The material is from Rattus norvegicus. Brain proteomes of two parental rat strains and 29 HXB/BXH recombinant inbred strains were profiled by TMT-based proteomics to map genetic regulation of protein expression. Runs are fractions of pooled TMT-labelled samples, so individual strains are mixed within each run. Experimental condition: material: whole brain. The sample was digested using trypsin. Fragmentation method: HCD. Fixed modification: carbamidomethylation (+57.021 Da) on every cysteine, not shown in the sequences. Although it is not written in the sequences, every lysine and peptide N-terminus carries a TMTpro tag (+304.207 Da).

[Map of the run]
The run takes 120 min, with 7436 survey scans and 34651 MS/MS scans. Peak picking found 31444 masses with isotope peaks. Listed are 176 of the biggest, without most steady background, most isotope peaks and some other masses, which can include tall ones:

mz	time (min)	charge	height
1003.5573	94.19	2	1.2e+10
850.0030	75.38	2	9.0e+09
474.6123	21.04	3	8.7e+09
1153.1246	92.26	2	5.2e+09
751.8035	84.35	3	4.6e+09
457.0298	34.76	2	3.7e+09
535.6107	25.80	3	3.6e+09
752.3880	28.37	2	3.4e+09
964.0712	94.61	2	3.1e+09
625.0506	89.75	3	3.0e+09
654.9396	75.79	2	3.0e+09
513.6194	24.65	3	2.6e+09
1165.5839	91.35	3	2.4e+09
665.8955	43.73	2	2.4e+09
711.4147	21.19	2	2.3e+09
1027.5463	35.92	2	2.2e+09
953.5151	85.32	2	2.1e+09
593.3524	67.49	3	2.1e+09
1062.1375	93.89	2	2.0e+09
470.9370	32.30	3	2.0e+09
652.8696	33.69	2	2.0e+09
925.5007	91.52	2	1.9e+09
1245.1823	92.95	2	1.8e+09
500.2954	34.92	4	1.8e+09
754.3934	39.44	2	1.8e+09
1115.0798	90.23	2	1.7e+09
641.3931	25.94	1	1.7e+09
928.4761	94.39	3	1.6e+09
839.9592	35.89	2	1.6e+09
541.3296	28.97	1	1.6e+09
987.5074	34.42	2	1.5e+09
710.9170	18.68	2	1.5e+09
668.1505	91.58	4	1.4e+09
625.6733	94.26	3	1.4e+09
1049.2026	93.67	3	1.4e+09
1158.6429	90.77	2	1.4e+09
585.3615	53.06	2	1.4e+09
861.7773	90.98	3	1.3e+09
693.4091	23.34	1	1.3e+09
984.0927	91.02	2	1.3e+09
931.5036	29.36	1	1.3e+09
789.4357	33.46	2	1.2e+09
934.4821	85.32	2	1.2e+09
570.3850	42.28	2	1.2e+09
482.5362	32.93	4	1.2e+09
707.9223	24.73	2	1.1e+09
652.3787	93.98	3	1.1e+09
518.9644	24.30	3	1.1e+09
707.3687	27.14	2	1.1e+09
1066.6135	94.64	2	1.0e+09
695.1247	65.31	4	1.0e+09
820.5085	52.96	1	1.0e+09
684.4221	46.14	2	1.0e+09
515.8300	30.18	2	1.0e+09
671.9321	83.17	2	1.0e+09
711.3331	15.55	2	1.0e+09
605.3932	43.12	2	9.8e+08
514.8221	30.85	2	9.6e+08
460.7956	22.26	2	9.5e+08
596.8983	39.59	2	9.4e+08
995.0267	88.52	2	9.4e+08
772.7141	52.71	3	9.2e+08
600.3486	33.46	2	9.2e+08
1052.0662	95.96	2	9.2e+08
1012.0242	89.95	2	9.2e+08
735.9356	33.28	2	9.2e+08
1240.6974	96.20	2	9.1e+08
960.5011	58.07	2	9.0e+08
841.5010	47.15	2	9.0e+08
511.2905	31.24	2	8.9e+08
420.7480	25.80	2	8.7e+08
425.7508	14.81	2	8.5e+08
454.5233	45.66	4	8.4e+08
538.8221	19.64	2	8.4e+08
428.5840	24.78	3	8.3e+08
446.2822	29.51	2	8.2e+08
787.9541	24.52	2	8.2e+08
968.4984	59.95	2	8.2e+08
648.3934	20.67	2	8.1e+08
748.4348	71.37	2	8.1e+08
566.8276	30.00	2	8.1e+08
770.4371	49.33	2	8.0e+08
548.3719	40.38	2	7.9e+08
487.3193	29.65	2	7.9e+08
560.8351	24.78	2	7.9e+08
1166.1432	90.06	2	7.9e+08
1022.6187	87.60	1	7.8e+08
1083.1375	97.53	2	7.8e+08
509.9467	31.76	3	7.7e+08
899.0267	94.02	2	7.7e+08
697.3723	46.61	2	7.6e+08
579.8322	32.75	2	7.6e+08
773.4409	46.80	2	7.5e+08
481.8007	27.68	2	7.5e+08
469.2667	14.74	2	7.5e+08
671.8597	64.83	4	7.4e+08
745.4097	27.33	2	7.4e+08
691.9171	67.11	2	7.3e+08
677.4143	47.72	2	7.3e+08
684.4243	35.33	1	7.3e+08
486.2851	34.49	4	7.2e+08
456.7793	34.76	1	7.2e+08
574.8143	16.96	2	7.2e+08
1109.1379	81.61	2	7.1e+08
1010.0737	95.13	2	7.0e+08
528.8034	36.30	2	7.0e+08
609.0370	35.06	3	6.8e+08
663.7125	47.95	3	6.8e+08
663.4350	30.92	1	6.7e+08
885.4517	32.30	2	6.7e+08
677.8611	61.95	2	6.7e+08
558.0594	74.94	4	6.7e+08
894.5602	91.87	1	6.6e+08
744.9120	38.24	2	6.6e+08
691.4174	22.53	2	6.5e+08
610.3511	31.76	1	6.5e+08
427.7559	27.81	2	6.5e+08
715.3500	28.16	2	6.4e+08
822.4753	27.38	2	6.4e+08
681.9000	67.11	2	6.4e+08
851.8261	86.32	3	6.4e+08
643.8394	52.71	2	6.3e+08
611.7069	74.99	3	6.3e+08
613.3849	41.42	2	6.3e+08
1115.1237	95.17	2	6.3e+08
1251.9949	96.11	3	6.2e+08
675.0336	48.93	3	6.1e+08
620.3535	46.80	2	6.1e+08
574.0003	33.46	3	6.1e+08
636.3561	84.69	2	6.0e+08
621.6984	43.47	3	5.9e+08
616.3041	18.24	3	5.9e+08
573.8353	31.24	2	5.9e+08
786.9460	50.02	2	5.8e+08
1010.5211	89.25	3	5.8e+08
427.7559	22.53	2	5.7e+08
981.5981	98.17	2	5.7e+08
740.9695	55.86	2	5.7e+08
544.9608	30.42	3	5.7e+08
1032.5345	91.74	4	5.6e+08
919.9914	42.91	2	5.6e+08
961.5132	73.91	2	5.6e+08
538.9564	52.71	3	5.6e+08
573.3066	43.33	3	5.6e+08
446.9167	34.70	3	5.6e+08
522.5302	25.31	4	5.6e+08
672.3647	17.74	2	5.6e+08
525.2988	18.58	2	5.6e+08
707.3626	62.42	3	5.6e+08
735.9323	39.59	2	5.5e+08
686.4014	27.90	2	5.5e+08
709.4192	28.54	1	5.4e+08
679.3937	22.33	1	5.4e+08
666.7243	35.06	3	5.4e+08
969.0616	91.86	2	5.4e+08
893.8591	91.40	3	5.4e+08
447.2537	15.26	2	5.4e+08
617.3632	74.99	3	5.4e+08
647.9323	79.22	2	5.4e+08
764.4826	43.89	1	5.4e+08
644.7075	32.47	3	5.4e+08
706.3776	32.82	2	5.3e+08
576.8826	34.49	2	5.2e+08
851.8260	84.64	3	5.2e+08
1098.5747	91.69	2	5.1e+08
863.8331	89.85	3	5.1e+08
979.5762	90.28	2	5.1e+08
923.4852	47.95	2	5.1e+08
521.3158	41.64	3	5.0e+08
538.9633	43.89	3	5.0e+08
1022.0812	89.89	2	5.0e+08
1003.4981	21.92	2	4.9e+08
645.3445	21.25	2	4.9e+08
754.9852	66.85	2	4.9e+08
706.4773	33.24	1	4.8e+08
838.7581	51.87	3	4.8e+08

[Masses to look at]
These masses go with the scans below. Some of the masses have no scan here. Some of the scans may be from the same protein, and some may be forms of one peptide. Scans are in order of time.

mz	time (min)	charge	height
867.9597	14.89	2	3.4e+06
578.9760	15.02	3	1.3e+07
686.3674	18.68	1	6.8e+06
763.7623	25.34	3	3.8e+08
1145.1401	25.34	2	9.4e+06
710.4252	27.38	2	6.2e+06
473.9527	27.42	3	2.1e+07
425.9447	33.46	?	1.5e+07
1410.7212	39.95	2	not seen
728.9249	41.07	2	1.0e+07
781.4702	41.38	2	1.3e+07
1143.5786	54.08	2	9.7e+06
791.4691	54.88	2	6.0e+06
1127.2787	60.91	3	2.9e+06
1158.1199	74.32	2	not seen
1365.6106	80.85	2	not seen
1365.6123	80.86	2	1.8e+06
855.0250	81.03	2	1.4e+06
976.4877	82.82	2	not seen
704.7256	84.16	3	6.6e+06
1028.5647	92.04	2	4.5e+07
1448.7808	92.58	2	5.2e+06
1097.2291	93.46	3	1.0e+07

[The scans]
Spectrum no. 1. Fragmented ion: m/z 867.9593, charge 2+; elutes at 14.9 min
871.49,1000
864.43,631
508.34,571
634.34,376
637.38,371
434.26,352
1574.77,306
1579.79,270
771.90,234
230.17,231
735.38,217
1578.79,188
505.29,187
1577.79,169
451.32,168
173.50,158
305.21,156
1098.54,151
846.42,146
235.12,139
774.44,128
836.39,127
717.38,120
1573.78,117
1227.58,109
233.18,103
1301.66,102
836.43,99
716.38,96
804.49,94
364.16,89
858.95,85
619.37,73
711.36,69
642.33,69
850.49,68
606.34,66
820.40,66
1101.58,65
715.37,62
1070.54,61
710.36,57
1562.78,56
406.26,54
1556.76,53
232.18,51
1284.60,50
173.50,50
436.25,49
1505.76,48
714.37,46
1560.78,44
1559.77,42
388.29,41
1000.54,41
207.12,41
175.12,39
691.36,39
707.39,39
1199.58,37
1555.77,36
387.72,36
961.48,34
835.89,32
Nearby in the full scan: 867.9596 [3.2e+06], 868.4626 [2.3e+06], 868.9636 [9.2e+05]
Assignment: EAETEPHEGK - 99%
Annotated peaks:
y1	451.32
y2	508.34
y3	637.38
y4	774.44
y5	871.49
y5^2+	436.25
y6	1000.54
y7	1101.58
y9	1301.66
b1	434.26
b2	505.29
b3	634.34
b4	735.38
b5	864.43
b6	961.48
b7	1098.54
b8	1227.58
b9	1284.60
y3-18	619.37
y9-18^2+	642.33
b4-18	717.38
b5-18	846.42
a1	406.26
a3	606.34
a4	707.39
a5	836.43
a7	1070.54
a8	1199.58
parent-18^2+	858.95
PH-28 internal	207.12
PH internal	235.12
EPH internal	364.16
whole tag	305.21

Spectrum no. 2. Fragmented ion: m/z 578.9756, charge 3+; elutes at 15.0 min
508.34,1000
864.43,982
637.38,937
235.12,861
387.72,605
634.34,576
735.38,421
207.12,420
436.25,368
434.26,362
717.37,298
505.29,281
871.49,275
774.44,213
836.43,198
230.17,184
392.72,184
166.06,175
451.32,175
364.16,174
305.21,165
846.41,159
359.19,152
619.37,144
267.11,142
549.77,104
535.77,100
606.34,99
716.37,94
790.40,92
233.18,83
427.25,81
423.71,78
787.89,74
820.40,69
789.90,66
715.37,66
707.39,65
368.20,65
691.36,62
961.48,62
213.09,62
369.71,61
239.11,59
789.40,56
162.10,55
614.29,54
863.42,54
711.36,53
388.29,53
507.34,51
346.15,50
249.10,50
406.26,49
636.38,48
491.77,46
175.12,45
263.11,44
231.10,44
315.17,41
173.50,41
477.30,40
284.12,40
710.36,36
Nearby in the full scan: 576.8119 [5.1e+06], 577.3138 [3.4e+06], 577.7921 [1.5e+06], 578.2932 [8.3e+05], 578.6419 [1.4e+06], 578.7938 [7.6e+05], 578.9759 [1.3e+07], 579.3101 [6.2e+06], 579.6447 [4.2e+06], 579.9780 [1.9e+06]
Same neutral mass as scan 1, at another charge and at about the same time. Shared peaks include that scan's b5, b6, y1, y2, y3, y4, y5 and y5^2+.
Assignment: EAETEPHEGK - 99%
Annotated peaks:
y1	451.32
y2	508.34
y3	637.38
y4	774.44
y4^2+	387.72
y5	871.49
y5^2+	436.25
b1	434.26
b2	505.29
b3	634.34
b4	735.38
b5	864.43
b6	961.48
b7^2+	549.77
b8^2+	614.29
y3-18	619.37
y5-18^2+	427.25
y6-18^2+	491.77
b4-18	717.37
b5-18	846.41
a1	406.26
a2	477.30
a3	606.34
a4	707.39
a5	836.43
PH-28 internal	207.12
ET-18 internal	213.09
ET internal	231.10
PH internal	235.12
HE-28 internal	239.11
HE-18 internal	249.10
HE internal	267.11
EPH-18 internal	346.15
EPH internal	364.16
whole tag	305.21

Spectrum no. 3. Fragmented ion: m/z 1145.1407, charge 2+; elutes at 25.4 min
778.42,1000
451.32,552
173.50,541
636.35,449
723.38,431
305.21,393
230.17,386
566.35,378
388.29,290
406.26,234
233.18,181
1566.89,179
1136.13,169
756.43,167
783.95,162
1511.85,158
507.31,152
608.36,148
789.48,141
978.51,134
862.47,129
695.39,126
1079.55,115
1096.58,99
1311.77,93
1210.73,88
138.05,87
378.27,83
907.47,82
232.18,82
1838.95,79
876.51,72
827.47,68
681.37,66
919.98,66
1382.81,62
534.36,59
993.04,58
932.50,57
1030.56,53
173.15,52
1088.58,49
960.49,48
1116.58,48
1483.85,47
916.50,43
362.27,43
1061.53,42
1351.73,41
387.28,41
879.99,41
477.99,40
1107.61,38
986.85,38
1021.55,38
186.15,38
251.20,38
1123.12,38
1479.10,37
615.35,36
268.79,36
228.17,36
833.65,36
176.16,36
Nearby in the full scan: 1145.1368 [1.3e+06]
Assignment: TTESPSATKPDDK - 99%
Annotated peaks:
y1	451.32
y2	566.35
y3	681.37
y4	778.42
y5	1210.73
y6	1311.77
y7	1382.81
y9	1566.89
y9^2+	783.95
y10^2+	827.47
b1	406.26
b2	507.31
b3	636.35
b4	723.38
b6	907.47
b7	978.51
b8	1079.55
b9	1511.85
b9^2+	756.43
b11^2+	862.47
b12	1838.95
b12^2+	919.98
b7-18	960.49
b8-18	1061.53
a1	378.27
a3	608.36
a4	695.39
a9	1483.85
parent-18^2+	1136.13
TK internal	534.36
PSATK internal	789.48
whole tag	305.21

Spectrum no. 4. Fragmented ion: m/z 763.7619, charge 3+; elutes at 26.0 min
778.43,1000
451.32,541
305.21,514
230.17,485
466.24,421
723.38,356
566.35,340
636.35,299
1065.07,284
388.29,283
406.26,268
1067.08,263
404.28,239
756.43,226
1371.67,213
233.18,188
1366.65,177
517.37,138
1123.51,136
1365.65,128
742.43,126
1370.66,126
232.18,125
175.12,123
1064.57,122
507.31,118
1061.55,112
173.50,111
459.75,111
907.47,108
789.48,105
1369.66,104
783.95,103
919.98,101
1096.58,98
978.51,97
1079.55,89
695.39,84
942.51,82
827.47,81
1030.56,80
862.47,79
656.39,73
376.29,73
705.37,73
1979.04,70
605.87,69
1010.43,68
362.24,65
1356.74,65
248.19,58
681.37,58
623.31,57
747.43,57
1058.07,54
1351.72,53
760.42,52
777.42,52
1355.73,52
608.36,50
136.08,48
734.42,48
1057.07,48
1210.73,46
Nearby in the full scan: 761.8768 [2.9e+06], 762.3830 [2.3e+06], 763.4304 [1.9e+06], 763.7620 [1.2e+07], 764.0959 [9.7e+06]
Same neutral mass as scan 3, in a different charge state. Shared peaks include scan 3's b12^2+, y1, y2, y3, y4, y5, y9^2+ and y10^2+.
Assignment: TTESPSATKPDDK - 99%
Annotated peaks:
y1	451.32
y2	566.35
y3	681.37
y4	778.43
y5	1210.73
y5^2+	605.87
y6^2+	656.39
y9^2+	783.95
y10^2+	827.47
y12^2+	942.51
b1	406.26
b2	507.31
b3	636.35
b4	723.38
b6	907.47
b7	978.51
b8	1079.55
b9^2+	756.43
b11^2+	862.47
b12^2+	919.98
y4-18	760.42
b4-18	705.37
b8-18	1061.55
b9-18^2+	747.43
a3	608.36
a4	695.39
PSATK internal	789.48
whole tag	305.21

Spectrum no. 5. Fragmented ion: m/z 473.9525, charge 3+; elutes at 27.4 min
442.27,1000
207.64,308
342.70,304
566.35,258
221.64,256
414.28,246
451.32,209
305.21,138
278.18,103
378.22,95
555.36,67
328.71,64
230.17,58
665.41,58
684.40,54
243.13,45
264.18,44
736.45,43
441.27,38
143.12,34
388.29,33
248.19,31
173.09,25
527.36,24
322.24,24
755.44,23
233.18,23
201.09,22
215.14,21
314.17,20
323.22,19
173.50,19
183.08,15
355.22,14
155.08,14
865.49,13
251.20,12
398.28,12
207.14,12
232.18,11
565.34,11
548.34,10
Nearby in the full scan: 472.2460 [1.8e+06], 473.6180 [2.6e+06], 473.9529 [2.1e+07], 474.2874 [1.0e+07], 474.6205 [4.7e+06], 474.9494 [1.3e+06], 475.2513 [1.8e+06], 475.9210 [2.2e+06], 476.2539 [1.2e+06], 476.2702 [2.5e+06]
Assignment: HIEAVDK - 99%
Annotated peaks:
y1	451.32
y2	566.35
y3	665.41
y4	736.45
y5	865.49
b1	442.27
b1^2+	221.64
b2	555.36
b2^2+	278.18
b3	684.40
b3^2+	342.70
b4	755.44
b4^2+	378.22
y2-18	548.34
a1	414.28
a2	527.36
EA-28 internal	173.09
EA-18 internal	183.08
EA internal	201.09
IE-28 internal	215.14
IE internal	243.13
IEA internal	314.17
whole tag	305.21

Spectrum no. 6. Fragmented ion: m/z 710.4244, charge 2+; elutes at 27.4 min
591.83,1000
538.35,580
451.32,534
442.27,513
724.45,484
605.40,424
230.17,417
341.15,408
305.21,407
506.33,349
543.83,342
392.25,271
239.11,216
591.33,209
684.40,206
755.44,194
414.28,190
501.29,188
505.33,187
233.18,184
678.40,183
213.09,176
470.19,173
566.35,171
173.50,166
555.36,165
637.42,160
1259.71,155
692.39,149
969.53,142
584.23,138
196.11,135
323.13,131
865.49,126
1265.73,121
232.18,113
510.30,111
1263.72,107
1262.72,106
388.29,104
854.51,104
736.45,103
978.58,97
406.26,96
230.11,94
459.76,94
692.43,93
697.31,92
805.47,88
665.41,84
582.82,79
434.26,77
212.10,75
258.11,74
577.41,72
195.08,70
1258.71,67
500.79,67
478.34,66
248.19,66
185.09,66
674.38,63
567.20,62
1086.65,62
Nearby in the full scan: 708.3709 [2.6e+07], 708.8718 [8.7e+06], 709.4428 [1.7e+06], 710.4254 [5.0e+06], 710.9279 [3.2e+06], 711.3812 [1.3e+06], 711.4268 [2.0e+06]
Same neutral mass as scan 5, in a different charge state and at about the same time. The peaks in common include scan 5's b2, b3, b4, y1, y2, y3, y4 and y5.
Assignment: HIEAVDK - 99%
Annotated peaks:
y1	451.32
y2	566.35
y3	665.41
y4	736.45
y5	865.49
y6	978.58
b1	442.27
b2	555.36
b3	684.40
b4	755.44
b5	854.51
b6	969.53
a1	414.28
whole tag	305.21

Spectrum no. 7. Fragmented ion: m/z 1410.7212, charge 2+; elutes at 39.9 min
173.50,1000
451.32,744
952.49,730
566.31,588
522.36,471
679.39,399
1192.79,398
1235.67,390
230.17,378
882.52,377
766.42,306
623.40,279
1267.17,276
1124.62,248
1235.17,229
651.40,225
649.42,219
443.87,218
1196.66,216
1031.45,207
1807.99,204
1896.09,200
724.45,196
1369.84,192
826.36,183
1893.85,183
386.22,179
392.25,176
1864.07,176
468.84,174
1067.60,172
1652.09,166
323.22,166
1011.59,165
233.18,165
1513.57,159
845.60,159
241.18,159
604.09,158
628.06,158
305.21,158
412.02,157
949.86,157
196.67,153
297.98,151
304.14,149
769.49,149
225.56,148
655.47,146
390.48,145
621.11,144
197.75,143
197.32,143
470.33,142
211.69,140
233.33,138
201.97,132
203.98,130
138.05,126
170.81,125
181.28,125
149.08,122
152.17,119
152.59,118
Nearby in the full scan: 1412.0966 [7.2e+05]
Assignment: SSSISGEICGSQQAGGGAGTTTAK - 99%
Annotated peaks:
y1	451.32
y2	522.36
y3	623.40
y4	724.45
y6	882.52
y9	1067.60
y10	1124.62
b1	392.25
b3	566.31
b4	679.39
b5	766.42
b7	952.49
a4	651.40
whole tag	305.21

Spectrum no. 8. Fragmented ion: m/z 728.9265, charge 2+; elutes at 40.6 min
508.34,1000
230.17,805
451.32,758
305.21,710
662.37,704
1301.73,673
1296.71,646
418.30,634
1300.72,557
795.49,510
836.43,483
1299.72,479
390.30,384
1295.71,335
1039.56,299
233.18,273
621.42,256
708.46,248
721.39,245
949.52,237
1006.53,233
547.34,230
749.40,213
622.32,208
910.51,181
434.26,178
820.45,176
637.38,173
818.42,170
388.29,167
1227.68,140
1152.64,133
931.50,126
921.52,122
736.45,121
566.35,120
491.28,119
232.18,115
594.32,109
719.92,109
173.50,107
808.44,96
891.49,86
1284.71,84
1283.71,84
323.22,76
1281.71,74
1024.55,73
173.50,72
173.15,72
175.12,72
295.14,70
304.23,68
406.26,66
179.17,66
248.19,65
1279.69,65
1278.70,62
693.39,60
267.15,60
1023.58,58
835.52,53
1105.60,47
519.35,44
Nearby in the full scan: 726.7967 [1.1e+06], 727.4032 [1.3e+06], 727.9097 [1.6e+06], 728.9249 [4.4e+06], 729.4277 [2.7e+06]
Assignment: IEDSSIGK - 99%
Annotated peaks:
y1	451.32
y2	508.34
y3	621.42
y4	708.46
y5	795.49
y6	910.51
y7	1039.56
b1	418.30
b2	547.34
b3	662.37
b4	749.40
b5	836.43
b6	949.52
b7	1006.53
b5-18	818.42
b6-18	931.50
a1	390.30
a2	519.35
a5	808.44
a6	921.52
parent-18^2+	719.92
whole tag	305.21

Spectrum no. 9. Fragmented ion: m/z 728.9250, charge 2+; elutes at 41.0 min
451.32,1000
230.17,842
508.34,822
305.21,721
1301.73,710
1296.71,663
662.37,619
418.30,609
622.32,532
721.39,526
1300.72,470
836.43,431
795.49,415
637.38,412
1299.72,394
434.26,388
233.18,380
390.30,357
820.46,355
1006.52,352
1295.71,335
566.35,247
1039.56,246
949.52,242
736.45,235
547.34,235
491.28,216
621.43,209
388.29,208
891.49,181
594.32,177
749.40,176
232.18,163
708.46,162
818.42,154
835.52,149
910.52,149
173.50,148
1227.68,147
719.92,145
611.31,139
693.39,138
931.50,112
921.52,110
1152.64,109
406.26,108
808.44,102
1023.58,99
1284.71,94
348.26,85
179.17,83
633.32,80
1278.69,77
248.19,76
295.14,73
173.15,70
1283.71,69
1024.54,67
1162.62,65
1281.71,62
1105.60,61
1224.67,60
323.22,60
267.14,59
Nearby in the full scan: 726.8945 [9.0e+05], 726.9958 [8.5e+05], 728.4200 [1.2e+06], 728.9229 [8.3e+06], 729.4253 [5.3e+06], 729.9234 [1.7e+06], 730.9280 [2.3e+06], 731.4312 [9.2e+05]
Same precursor as scan 8 and at about the same time. Recurring here: that scan's b6, y1, y2, y3, y4, y5, y6 and y7.
Assignment: IEDSSIGK - 99%
Annotated peaks:
y1	451.32
y2	508.34
y3	621.43
y4	708.46
y5	795.49
y6	910.52
y7	1039.56
b1	418.30
b2	547.34
b3	662.37
b4	749.40
b5	836.43
b6	949.52
b5-18	818.42
b6-18	931.50
a1	390.30
a5	808.44
a6	921.52
parent-18^2+	719.92
whole tag	305.21

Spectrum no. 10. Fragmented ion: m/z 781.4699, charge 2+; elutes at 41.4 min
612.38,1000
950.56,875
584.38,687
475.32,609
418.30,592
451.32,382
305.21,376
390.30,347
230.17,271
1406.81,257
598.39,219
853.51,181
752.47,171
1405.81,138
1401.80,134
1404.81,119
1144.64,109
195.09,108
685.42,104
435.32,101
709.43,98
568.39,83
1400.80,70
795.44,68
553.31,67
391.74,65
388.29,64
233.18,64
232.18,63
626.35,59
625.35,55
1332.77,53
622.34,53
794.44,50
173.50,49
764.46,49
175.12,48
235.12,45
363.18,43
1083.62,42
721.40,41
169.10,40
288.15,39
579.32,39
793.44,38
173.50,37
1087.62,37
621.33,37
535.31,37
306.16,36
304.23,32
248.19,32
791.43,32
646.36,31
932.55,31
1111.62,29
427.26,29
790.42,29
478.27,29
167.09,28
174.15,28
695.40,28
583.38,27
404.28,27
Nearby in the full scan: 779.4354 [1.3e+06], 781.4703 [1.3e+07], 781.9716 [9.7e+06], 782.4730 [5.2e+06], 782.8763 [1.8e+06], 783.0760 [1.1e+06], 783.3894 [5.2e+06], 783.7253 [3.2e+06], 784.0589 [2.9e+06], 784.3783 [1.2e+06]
Assignment: IGHPAPSFK - 99%
Annotated peaks:
y1	451.32
y2	598.39
y3	685.42
y4^2+	391.74
y5	853.51
y5^2+	427.26
y6	950.56
y7	1087.62
y8	1144.64
b1	418.30
b2	475.32
b3	612.38
b4	709.43
b8	1111.62
y4-18	764.46
y6-18	932.55
y7-18^2+	535.31
a1	390.30
a3	584.38
a8	1083.62
GH-28 internal	167.09
PA internal	169.10
GH internal	195.09
HP internal	235.12
HPA internal	306.16
GHPA internal	363.18
whole tag	305.21

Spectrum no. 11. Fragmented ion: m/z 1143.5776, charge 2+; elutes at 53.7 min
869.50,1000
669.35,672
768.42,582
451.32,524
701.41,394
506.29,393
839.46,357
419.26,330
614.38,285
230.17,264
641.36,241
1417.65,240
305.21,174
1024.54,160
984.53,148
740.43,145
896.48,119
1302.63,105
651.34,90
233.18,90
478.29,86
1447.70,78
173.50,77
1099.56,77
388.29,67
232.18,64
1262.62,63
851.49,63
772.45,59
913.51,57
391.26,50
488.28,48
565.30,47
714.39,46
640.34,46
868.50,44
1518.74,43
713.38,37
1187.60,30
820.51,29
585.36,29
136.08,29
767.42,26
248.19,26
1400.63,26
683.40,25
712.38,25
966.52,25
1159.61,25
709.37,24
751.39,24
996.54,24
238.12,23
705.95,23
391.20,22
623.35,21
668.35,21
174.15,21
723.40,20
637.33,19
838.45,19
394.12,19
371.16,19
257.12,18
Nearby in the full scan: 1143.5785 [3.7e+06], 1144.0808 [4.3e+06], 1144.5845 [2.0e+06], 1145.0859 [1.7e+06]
Assignment: NSYVAGQYDDPASYK - 99%
Annotated peaks:
y1	451.32
y2	614.38
y3	701.41
y4	772.45
y5	869.50
y6	984.53
y7	1099.56
y8	1262.62
y10	1447.70
y11	1518.74
b1	419.26
b2	506.29
b3	669.35
b4	768.42
b5	839.46
b6	896.48
b7	1024.54
b8	1187.60
b9	1302.63
b10	1417.65
y3-18	683.40
y5-18	851.49
y6-18	966.52
b2-18	488.28
b3-18	651.34
b4-17	751.39
b10-17	1400.63
a1	391.26
a2	478.29
a3	641.36
a4	740.43
a7	996.54
a8	1159.61
AGQ internal	257.12
DPAS internal	371.16
YVAG internal	391.20
YDD internal	394.12
imm. Y	136.08
whole tag	305.21

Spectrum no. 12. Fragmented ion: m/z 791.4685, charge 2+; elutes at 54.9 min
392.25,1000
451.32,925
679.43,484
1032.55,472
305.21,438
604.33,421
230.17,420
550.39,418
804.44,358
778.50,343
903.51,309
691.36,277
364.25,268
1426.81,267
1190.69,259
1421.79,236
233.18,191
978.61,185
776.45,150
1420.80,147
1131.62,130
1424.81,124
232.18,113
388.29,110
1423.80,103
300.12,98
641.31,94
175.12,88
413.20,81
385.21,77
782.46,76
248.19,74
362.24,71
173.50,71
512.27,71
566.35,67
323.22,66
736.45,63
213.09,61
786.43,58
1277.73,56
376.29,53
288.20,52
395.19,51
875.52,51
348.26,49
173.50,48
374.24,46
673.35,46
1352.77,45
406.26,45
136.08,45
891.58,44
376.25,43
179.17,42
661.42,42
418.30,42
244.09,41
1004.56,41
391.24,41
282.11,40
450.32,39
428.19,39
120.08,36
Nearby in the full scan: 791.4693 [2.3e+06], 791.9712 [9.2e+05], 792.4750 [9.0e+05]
Assignment: SPDSIVEVK - 99%
Annotated peaks:
y1	451.32
y2	550.39
y3	679.43
y4	778.50
y5	891.58
y6	978.61
y8	1190.69
b1	392.25
b3	604.33
b4	691.36
b5	804.44
b6	903.51
b7	1032.55
b8	1131.62
y3-18	661.42
b4-18	673.35
b5-18	786.43
a1	364.25
a5	776.45
a6	875.52
a7	1004.56
parent-18^2+	782.46
PD internal	213.09
PDS-18 internal	282.11
PDS internal	300.12
PDSI internal	413.20
PDSIV internal	512.27
PDSIVE internal	641.31
whole tag	305.21

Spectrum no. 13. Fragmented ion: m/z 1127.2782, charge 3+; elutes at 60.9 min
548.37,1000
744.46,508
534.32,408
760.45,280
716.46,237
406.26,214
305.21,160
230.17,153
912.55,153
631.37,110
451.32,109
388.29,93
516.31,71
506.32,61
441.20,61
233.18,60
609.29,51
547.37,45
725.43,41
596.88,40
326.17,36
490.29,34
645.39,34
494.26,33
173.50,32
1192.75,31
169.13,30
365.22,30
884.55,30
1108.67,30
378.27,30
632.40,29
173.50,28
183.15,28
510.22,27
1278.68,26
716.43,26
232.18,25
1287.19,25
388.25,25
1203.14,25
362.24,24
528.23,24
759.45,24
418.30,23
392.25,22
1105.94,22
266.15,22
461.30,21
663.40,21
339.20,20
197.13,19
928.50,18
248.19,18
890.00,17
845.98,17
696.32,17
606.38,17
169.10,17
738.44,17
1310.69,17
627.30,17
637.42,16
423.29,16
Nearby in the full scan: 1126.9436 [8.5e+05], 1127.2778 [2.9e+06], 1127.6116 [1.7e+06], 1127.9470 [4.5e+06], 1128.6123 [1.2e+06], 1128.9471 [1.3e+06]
Assignment: TQPIPAPVEDSVSNTM(+15.99)EAKPDPK - 99%
Annotated peaks:
y1	451.32
y2	548.37
y3	663.40
y4	760.45
y5	1192.75
y5^2+	596.88
y6^2+	632.40
b1	406.26
b2	534.32
b3	631.37
b4	744.46
b6	912.55
b8	1108.67
b19^2+	1310.69
y3-18	645.39
b2-18	516.31
a1	378.27
a2	506.32
a4	716.46
a6	884.55
parent-64^3+	1105.94
PA internal	169.10
PV-28 internal	169.13
PV internal	197.13
PAP internal	266.15
PVE internal	326.17
QPI internal	339.20
PAPV internal	365.22
PVED internal	441.20
PAPVE internal	494.26
PVEDS internal	528.23
PAPVED internal	609.29
PVEDSV internal	627.30
AKPD internal	716.43
whole tag	305.21

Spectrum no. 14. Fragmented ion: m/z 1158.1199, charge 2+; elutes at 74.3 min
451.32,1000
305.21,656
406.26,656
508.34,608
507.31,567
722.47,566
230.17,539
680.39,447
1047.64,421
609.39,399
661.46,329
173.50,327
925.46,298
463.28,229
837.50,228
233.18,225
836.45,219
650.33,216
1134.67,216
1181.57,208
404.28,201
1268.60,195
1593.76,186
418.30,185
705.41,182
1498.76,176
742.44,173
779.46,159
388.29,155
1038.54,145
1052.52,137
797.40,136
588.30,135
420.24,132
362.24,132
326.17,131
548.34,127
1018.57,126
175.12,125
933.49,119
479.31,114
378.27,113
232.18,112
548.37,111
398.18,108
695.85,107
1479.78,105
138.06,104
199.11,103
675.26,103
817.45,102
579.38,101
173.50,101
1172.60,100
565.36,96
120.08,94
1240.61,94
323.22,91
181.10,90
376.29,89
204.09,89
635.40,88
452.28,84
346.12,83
Assignment: TTPTMSEESPLDLTGK - 99%
Annotated peaks:
y1	451.32
y2	508.34
y3	609.39
y4	722.47
y5	837.50
y7	1047.64
y8	1134.67
y11	1479.78
b1	406.26
b2	507.31
b4	705.41
b5	836.45
b7	1052.52
b8	1181.57
b9	1268.60
b12	1593.76
y12-17^2+	797.40
a1	378.27
a2	479.31
a9	1240.61
TP-18 internal	181.10
TP internal	199.11
PLD internal	326.17
SEE internal	346.12
PTMSEE internal	675.26
whole tag	305.21

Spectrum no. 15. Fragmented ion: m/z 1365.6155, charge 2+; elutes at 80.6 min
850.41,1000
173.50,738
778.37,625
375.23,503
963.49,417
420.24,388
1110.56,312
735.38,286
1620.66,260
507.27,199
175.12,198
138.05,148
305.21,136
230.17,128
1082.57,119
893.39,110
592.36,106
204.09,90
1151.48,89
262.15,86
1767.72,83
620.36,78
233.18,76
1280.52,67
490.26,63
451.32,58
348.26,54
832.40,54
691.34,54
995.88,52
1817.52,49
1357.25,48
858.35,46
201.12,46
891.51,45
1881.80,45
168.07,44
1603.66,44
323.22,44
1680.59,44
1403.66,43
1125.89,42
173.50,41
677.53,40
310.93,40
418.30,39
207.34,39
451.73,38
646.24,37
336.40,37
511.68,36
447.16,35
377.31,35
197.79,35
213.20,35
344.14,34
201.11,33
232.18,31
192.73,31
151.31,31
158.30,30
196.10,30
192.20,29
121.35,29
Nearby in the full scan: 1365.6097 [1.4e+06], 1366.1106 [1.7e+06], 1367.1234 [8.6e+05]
Assignment: DSLDDLFPNEEEEDSSNDLSR - 99%
Annotated peaks:
y1	175.12
y2	262.15
y3	375.23
y4	490.26
y6	691.34
y7	778.37
y8	893.39
y10	1151.48
y11	1280.52
y14	1620.66
y15	1767.72
b1	420.24
b2	507.27
b3	620.36
b4	735.38
b5	850.41
b6	963.49
b7	1110.56
b5-18	832.40
a3	592.36
a7	1082.57
SL internal	201.12
LDD internal	344.14
whole tag	305.21

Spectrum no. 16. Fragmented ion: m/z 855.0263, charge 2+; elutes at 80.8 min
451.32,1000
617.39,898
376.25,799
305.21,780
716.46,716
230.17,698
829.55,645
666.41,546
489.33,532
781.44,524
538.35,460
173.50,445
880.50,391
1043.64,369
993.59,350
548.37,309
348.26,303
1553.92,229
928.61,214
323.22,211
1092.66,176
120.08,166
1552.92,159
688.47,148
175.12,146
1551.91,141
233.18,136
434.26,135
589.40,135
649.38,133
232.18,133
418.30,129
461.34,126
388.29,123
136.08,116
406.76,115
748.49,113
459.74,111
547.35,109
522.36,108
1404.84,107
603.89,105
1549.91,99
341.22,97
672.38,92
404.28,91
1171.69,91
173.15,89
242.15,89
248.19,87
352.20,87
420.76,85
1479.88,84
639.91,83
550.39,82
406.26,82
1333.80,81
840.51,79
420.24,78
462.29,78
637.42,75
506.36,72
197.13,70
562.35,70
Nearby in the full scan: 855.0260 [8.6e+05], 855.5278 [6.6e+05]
Assignment: ALQVLVDQSK - 99%
Annotated peaks:
y1	451.32
y2	538.35
y3	666.41
y4	781.44
y5	880.50
y6	993.59
y7	1092.66
y9	1333.80
b1	376.25
b2	489.33
b3	617.39
b4	716.46
b5	829.55
b6	928.61
b7	1043.64
b8	1171.69
y3-17	649.38
a1	348.26
a2	461.34
a3	589.40
a4	688.47
LQ internal	242.15
LQV internal	341.22
whole tag	305.21

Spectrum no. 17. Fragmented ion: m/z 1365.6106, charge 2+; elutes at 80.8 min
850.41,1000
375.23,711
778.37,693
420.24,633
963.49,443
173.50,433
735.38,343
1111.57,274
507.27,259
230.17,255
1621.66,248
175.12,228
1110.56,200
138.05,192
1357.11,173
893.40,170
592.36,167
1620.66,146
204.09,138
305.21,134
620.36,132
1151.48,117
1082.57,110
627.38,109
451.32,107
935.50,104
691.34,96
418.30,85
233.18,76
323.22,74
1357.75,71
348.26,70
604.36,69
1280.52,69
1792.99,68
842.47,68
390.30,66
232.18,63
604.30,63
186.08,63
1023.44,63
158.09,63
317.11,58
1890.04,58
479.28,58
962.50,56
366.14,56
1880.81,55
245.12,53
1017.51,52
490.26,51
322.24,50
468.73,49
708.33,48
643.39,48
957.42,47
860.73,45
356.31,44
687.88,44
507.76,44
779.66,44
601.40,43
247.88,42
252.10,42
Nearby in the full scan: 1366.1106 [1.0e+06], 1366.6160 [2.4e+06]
The same precursor as scan 15 and at about the same time. Recurring here: scan 15's y3, y4, y6, y7, y8, y10, y11 and y14.
Assignment: DSLDDLFPNEEEEDSSNDLSR - 99%
Annotated peaks:
y1	175.12
y3	375.23
y4	490.26
y5	604.30
y6	691.34
y7	778.37
y8	893.40
y10	1151.48
y11	1280.52
y14	1620.66
y16	1880.81
b1	420.24
b2	507.27
b3	620.36
b4	735.38
b5	850.41
b6	963.49
b7	1110.56
y1-17	158.09
y2-17	245.12
a2	479.28
a3	592.36
a6	935.50
a7	1082.57
parent-17^2+	1357.11
SND internal	317.11
whole tag	305.21
b7 M+1	1111.57
y14 M+1	1621.66

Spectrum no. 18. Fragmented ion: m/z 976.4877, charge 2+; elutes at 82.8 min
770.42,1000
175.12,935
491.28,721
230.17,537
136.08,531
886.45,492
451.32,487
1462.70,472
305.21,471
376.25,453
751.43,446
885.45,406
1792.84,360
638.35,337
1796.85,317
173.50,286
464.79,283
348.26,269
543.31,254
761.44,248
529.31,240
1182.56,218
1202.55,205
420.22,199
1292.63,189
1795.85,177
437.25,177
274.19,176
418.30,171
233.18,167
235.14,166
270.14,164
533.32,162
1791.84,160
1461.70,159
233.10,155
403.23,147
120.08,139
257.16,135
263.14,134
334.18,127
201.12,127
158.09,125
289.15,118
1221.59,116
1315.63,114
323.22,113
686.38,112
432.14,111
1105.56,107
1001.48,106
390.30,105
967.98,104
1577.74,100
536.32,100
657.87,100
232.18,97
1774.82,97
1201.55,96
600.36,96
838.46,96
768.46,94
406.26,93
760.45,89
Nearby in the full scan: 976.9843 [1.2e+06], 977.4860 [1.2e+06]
Assignment: ADFLSNDDYAVYVR - 99%
Annotated peaks:
y1	175.12
y2	274.19
y3	437.25
y4	536.32
y6	770.42
y7	885.45
y10	1201.55
y12	1461.70
b1	376.25
b2	491.28
b3	638.35
b4	751.43
b5	838.46
b8	1182.56
y1-17	158.09
y2-17	257.16
y3-17	420.22
a1	348.26
parent-17^2+	967.98
LS internal	201.12
VY-28 internal	235.14
VY internal	263.14
YAV internal	334.18
SNDD internal	432.14
imm. F	120.08
imm. Y	136.08
whole tag	305.21

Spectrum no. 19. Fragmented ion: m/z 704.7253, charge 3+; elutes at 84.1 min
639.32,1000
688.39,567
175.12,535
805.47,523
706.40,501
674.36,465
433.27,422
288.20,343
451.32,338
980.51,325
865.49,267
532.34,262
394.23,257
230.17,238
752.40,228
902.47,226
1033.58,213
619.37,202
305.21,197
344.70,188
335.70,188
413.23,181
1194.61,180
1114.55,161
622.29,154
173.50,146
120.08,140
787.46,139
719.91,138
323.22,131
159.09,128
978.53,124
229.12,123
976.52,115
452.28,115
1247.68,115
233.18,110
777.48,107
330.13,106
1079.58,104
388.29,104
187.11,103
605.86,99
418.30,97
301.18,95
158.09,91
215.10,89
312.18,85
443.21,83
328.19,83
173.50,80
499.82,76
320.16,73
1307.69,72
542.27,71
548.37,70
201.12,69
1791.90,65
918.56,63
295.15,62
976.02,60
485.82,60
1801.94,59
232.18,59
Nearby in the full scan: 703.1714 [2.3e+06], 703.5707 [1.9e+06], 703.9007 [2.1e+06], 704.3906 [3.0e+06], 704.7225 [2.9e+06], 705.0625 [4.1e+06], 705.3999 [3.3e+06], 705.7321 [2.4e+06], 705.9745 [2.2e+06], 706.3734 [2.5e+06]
Assignment: QVSSVIDVDLLPETHR - 99%
Annotated peaks:
y1	175.12
y2	312.18
y3	413.23
y4	542.27
y5	639.32
y5^2+	320.16
y6	752.40
y7	865.49
y8	980.51
y9	1079.58
y10	1194.61
y11	1307.69
b1	433.27
b2	532.34
b3	619.37
b4	706.40
b5	805.47
b6	918.56
b7	1033.58
b9	1247.68
y1-17	158.09
y2-17	295.15
y5-17	622.29
b4-18	688.39
b5-18	787.46
a5	777.48
VS internal	187.11
ID-28 internal	201.12
DV internal	215.10
ID internal	229.12
VID internal	328.19
DVD internal	330.13
IDVD internal	443.21
whole tag	305.21

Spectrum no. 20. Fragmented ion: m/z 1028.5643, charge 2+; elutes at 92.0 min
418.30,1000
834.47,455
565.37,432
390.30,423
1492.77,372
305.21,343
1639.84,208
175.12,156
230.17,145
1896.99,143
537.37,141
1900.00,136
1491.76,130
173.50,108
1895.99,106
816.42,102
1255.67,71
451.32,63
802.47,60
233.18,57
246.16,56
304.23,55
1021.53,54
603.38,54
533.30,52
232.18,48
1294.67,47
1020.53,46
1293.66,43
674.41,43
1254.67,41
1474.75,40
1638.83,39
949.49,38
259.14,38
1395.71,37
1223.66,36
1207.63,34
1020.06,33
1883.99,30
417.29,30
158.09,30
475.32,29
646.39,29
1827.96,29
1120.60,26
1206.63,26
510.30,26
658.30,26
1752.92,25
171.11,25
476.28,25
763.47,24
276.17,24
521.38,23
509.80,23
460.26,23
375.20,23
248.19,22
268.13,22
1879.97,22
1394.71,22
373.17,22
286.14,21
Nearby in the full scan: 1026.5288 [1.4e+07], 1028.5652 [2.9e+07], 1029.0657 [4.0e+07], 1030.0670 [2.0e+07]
Assignment: LFPTSSVADSTLGSLTR - 99%
Annotated peaks:
y1	175.12
y2	276.17
y4	476.28
y5	533.30
y6	646.39
y8	834.47
y9	949.49
y10	1020.53
y12	1206.63
y13	1293.66
y14	1394.71
y15	1491.76
y16	1638.83
b1	418.30
b2	565.37
b4	763.47
y1-17	158.09
y2-17	259.14
a1	390.30
a2	537.37
VA internal	171.11
PTS-18 internal	268.13
PTS internal	286.14
PTSS internal	373.17
whole tag	305.21
y10 M+1	1021.53
y12 M+1	1207.63
y13 M+1	1294.67
y14 M+1	1395.71

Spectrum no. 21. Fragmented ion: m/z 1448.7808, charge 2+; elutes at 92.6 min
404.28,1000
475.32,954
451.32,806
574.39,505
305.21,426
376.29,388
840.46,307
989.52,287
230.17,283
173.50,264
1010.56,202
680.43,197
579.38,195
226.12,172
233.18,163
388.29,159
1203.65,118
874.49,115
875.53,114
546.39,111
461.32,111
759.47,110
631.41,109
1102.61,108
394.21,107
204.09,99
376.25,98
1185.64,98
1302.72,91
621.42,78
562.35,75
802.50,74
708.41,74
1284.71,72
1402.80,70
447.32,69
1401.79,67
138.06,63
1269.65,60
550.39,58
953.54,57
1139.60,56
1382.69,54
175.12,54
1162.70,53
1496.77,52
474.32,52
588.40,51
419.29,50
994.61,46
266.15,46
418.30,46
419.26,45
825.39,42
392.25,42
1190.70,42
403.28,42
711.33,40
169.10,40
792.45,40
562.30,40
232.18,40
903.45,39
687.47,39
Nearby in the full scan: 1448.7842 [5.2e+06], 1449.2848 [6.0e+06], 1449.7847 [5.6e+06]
Assignment: VAVGQDDLTVVLNEEGICTQK - 99%
Annotated peaks:
y1	451.32
y2	579.38
y3	680.43
y4	840.46
y5	953.54
y6	1010.56
y7	1139.60
y9	1382.69
b1	404.28
b2	475.32
b3	574.39
b4	631.41
b5	759.47
b6	874.49
b7	989.52
b8	1102.61
b9	1203.65
b10	1302.72
b11	1401.79
y2-17	562.35
b9-18	1185.64
b10-18	1284.71
a1	376.29
a2	447.32
a3	546.39
whole tag	305.21
b11 M+1	1402.80

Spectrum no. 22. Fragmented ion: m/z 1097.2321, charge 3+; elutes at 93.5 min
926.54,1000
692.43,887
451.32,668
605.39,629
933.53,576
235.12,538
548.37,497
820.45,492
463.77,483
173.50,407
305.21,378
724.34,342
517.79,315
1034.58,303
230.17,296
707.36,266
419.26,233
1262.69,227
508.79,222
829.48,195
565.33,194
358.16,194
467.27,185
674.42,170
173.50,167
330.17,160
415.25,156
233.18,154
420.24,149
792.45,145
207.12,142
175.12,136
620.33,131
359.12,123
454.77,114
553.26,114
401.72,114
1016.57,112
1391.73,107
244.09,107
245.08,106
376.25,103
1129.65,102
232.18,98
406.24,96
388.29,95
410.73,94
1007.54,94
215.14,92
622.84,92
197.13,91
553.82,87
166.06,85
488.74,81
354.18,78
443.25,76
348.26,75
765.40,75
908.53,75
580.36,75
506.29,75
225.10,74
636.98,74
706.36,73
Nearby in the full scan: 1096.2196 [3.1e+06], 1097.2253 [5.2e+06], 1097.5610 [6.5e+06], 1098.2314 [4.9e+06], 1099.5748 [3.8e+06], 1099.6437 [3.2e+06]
Assignment: NSNSLLTLDELIDQDDCIPHSGPK - 99%
Annotated peaks:
y1	451.32
y2	548.37
y3	605.39
y4	692.43
y5	829.48
y5^2+	415.25
y6	926.54
y6^2+	463.77
b1	419.26
b2	506.29
b3	620.33
b4	707.36
b5	820.45
b6	933.53
b7	1034.58
b9	1262.69
b10	1391.73
y4-18	674.42
y5-18^2+	406.24
y6-18	908.53
y6-18^2+	454.77
b7-18	1016.57
b8-18	1129.65
a5	792.45
LT-18 internal	197.13
PH-28 internal	207.12
LT internal	215.14
HS internal	225.10
PH internal	235.12
DQ internal	244.09
DE internal	245.08
TLD internal	330.17
LDE internal	358.16
DQD internal	359.12
LTLD internal	443.25
whole tag	305.21

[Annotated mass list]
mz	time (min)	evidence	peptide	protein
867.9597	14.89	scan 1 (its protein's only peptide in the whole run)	EAETEPHEGK	Bud31 (rests on one peptide)
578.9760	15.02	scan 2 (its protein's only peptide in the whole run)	EAETEPHEGK	Bud31 (rests on one peptide)
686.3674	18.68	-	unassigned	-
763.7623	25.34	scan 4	TTESPSATKPDDK	Map6
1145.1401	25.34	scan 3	TTESPSATKPDDK	Map6
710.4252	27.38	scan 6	HIEAVDK	Zfp638
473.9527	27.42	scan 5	HIEAVDK	Zfp638
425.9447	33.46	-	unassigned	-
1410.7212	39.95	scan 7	SSSISGEICGSQQAGGGAGTTTAK	Rims3
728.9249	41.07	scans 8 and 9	IEDSSIGK	Zfp638
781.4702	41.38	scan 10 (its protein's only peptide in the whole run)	IGHPAPSFK	Prdx1 (rests on one peptide)
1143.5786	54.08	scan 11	NSYVAGQYDDPASYK	G6pdx
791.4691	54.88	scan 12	SPDSIVEVK	Pard6a
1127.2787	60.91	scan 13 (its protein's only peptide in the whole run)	TQPIPAPVEDSVSNTM(+15.99)EAKPDPK	Ckap5 (rests on one peptide)
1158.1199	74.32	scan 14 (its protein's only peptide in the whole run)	TTPTMSEESPLDLTGK	Sipa1l3 (rests on one peptide)
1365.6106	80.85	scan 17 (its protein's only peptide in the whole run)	DSLDDLFPNEEEEDSSNDLSR	Klc4 (rests on one peptide)
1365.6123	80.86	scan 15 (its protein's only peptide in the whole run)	DSLDDLFPNEEEEDSSNDLSR	Klc4 (rests on one peptide)
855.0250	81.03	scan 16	ALQVLVDQSK	Vps39
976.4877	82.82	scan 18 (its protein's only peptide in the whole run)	ADFLSNDDYAVYVR	Herc2 (rests on one peptide)
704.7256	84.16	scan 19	QVSSVIDVDLLPETHR	Pard6a
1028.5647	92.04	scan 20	LFPTSSVADSTLGSLTR	Rims3
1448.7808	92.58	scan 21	VAVGQDDLTVVLNEEGICTQK	Vps39
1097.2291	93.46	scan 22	NSNSLLTLDELIDQDDCIPHSGPK	Zfp638

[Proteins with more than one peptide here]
- Scans 5, 6, 8, 9 and 22: 3 peptides of Zinc finger protein 638 (Zfp638, A0ABK0LYF2). These scans cover residues 693-699, 1723-1746 and 1941-1948 of its 2017 residues.
- Scans 7 and 20: 2 peptides of Regulating synaptic membrane exocytosis 3, isoform CRA_a (Rims3, A6IRZ7). These scans cover residues 20-43 and 275-291 of its 307 residues.
- Scans 12 and 19: 2 peptides of Partitioning defective 6 homolog alpha (Pard6a, Q6B4M5). These scans cover residues 11-19 and 141-156 of its 346 residues.
- Scans 16 and 21: 2 peptides of VPS39 subunit of HOPS complex (Vps39, A0A0G2KA50). These scans cover residues 216-236 and 516-525 of its 884 residues.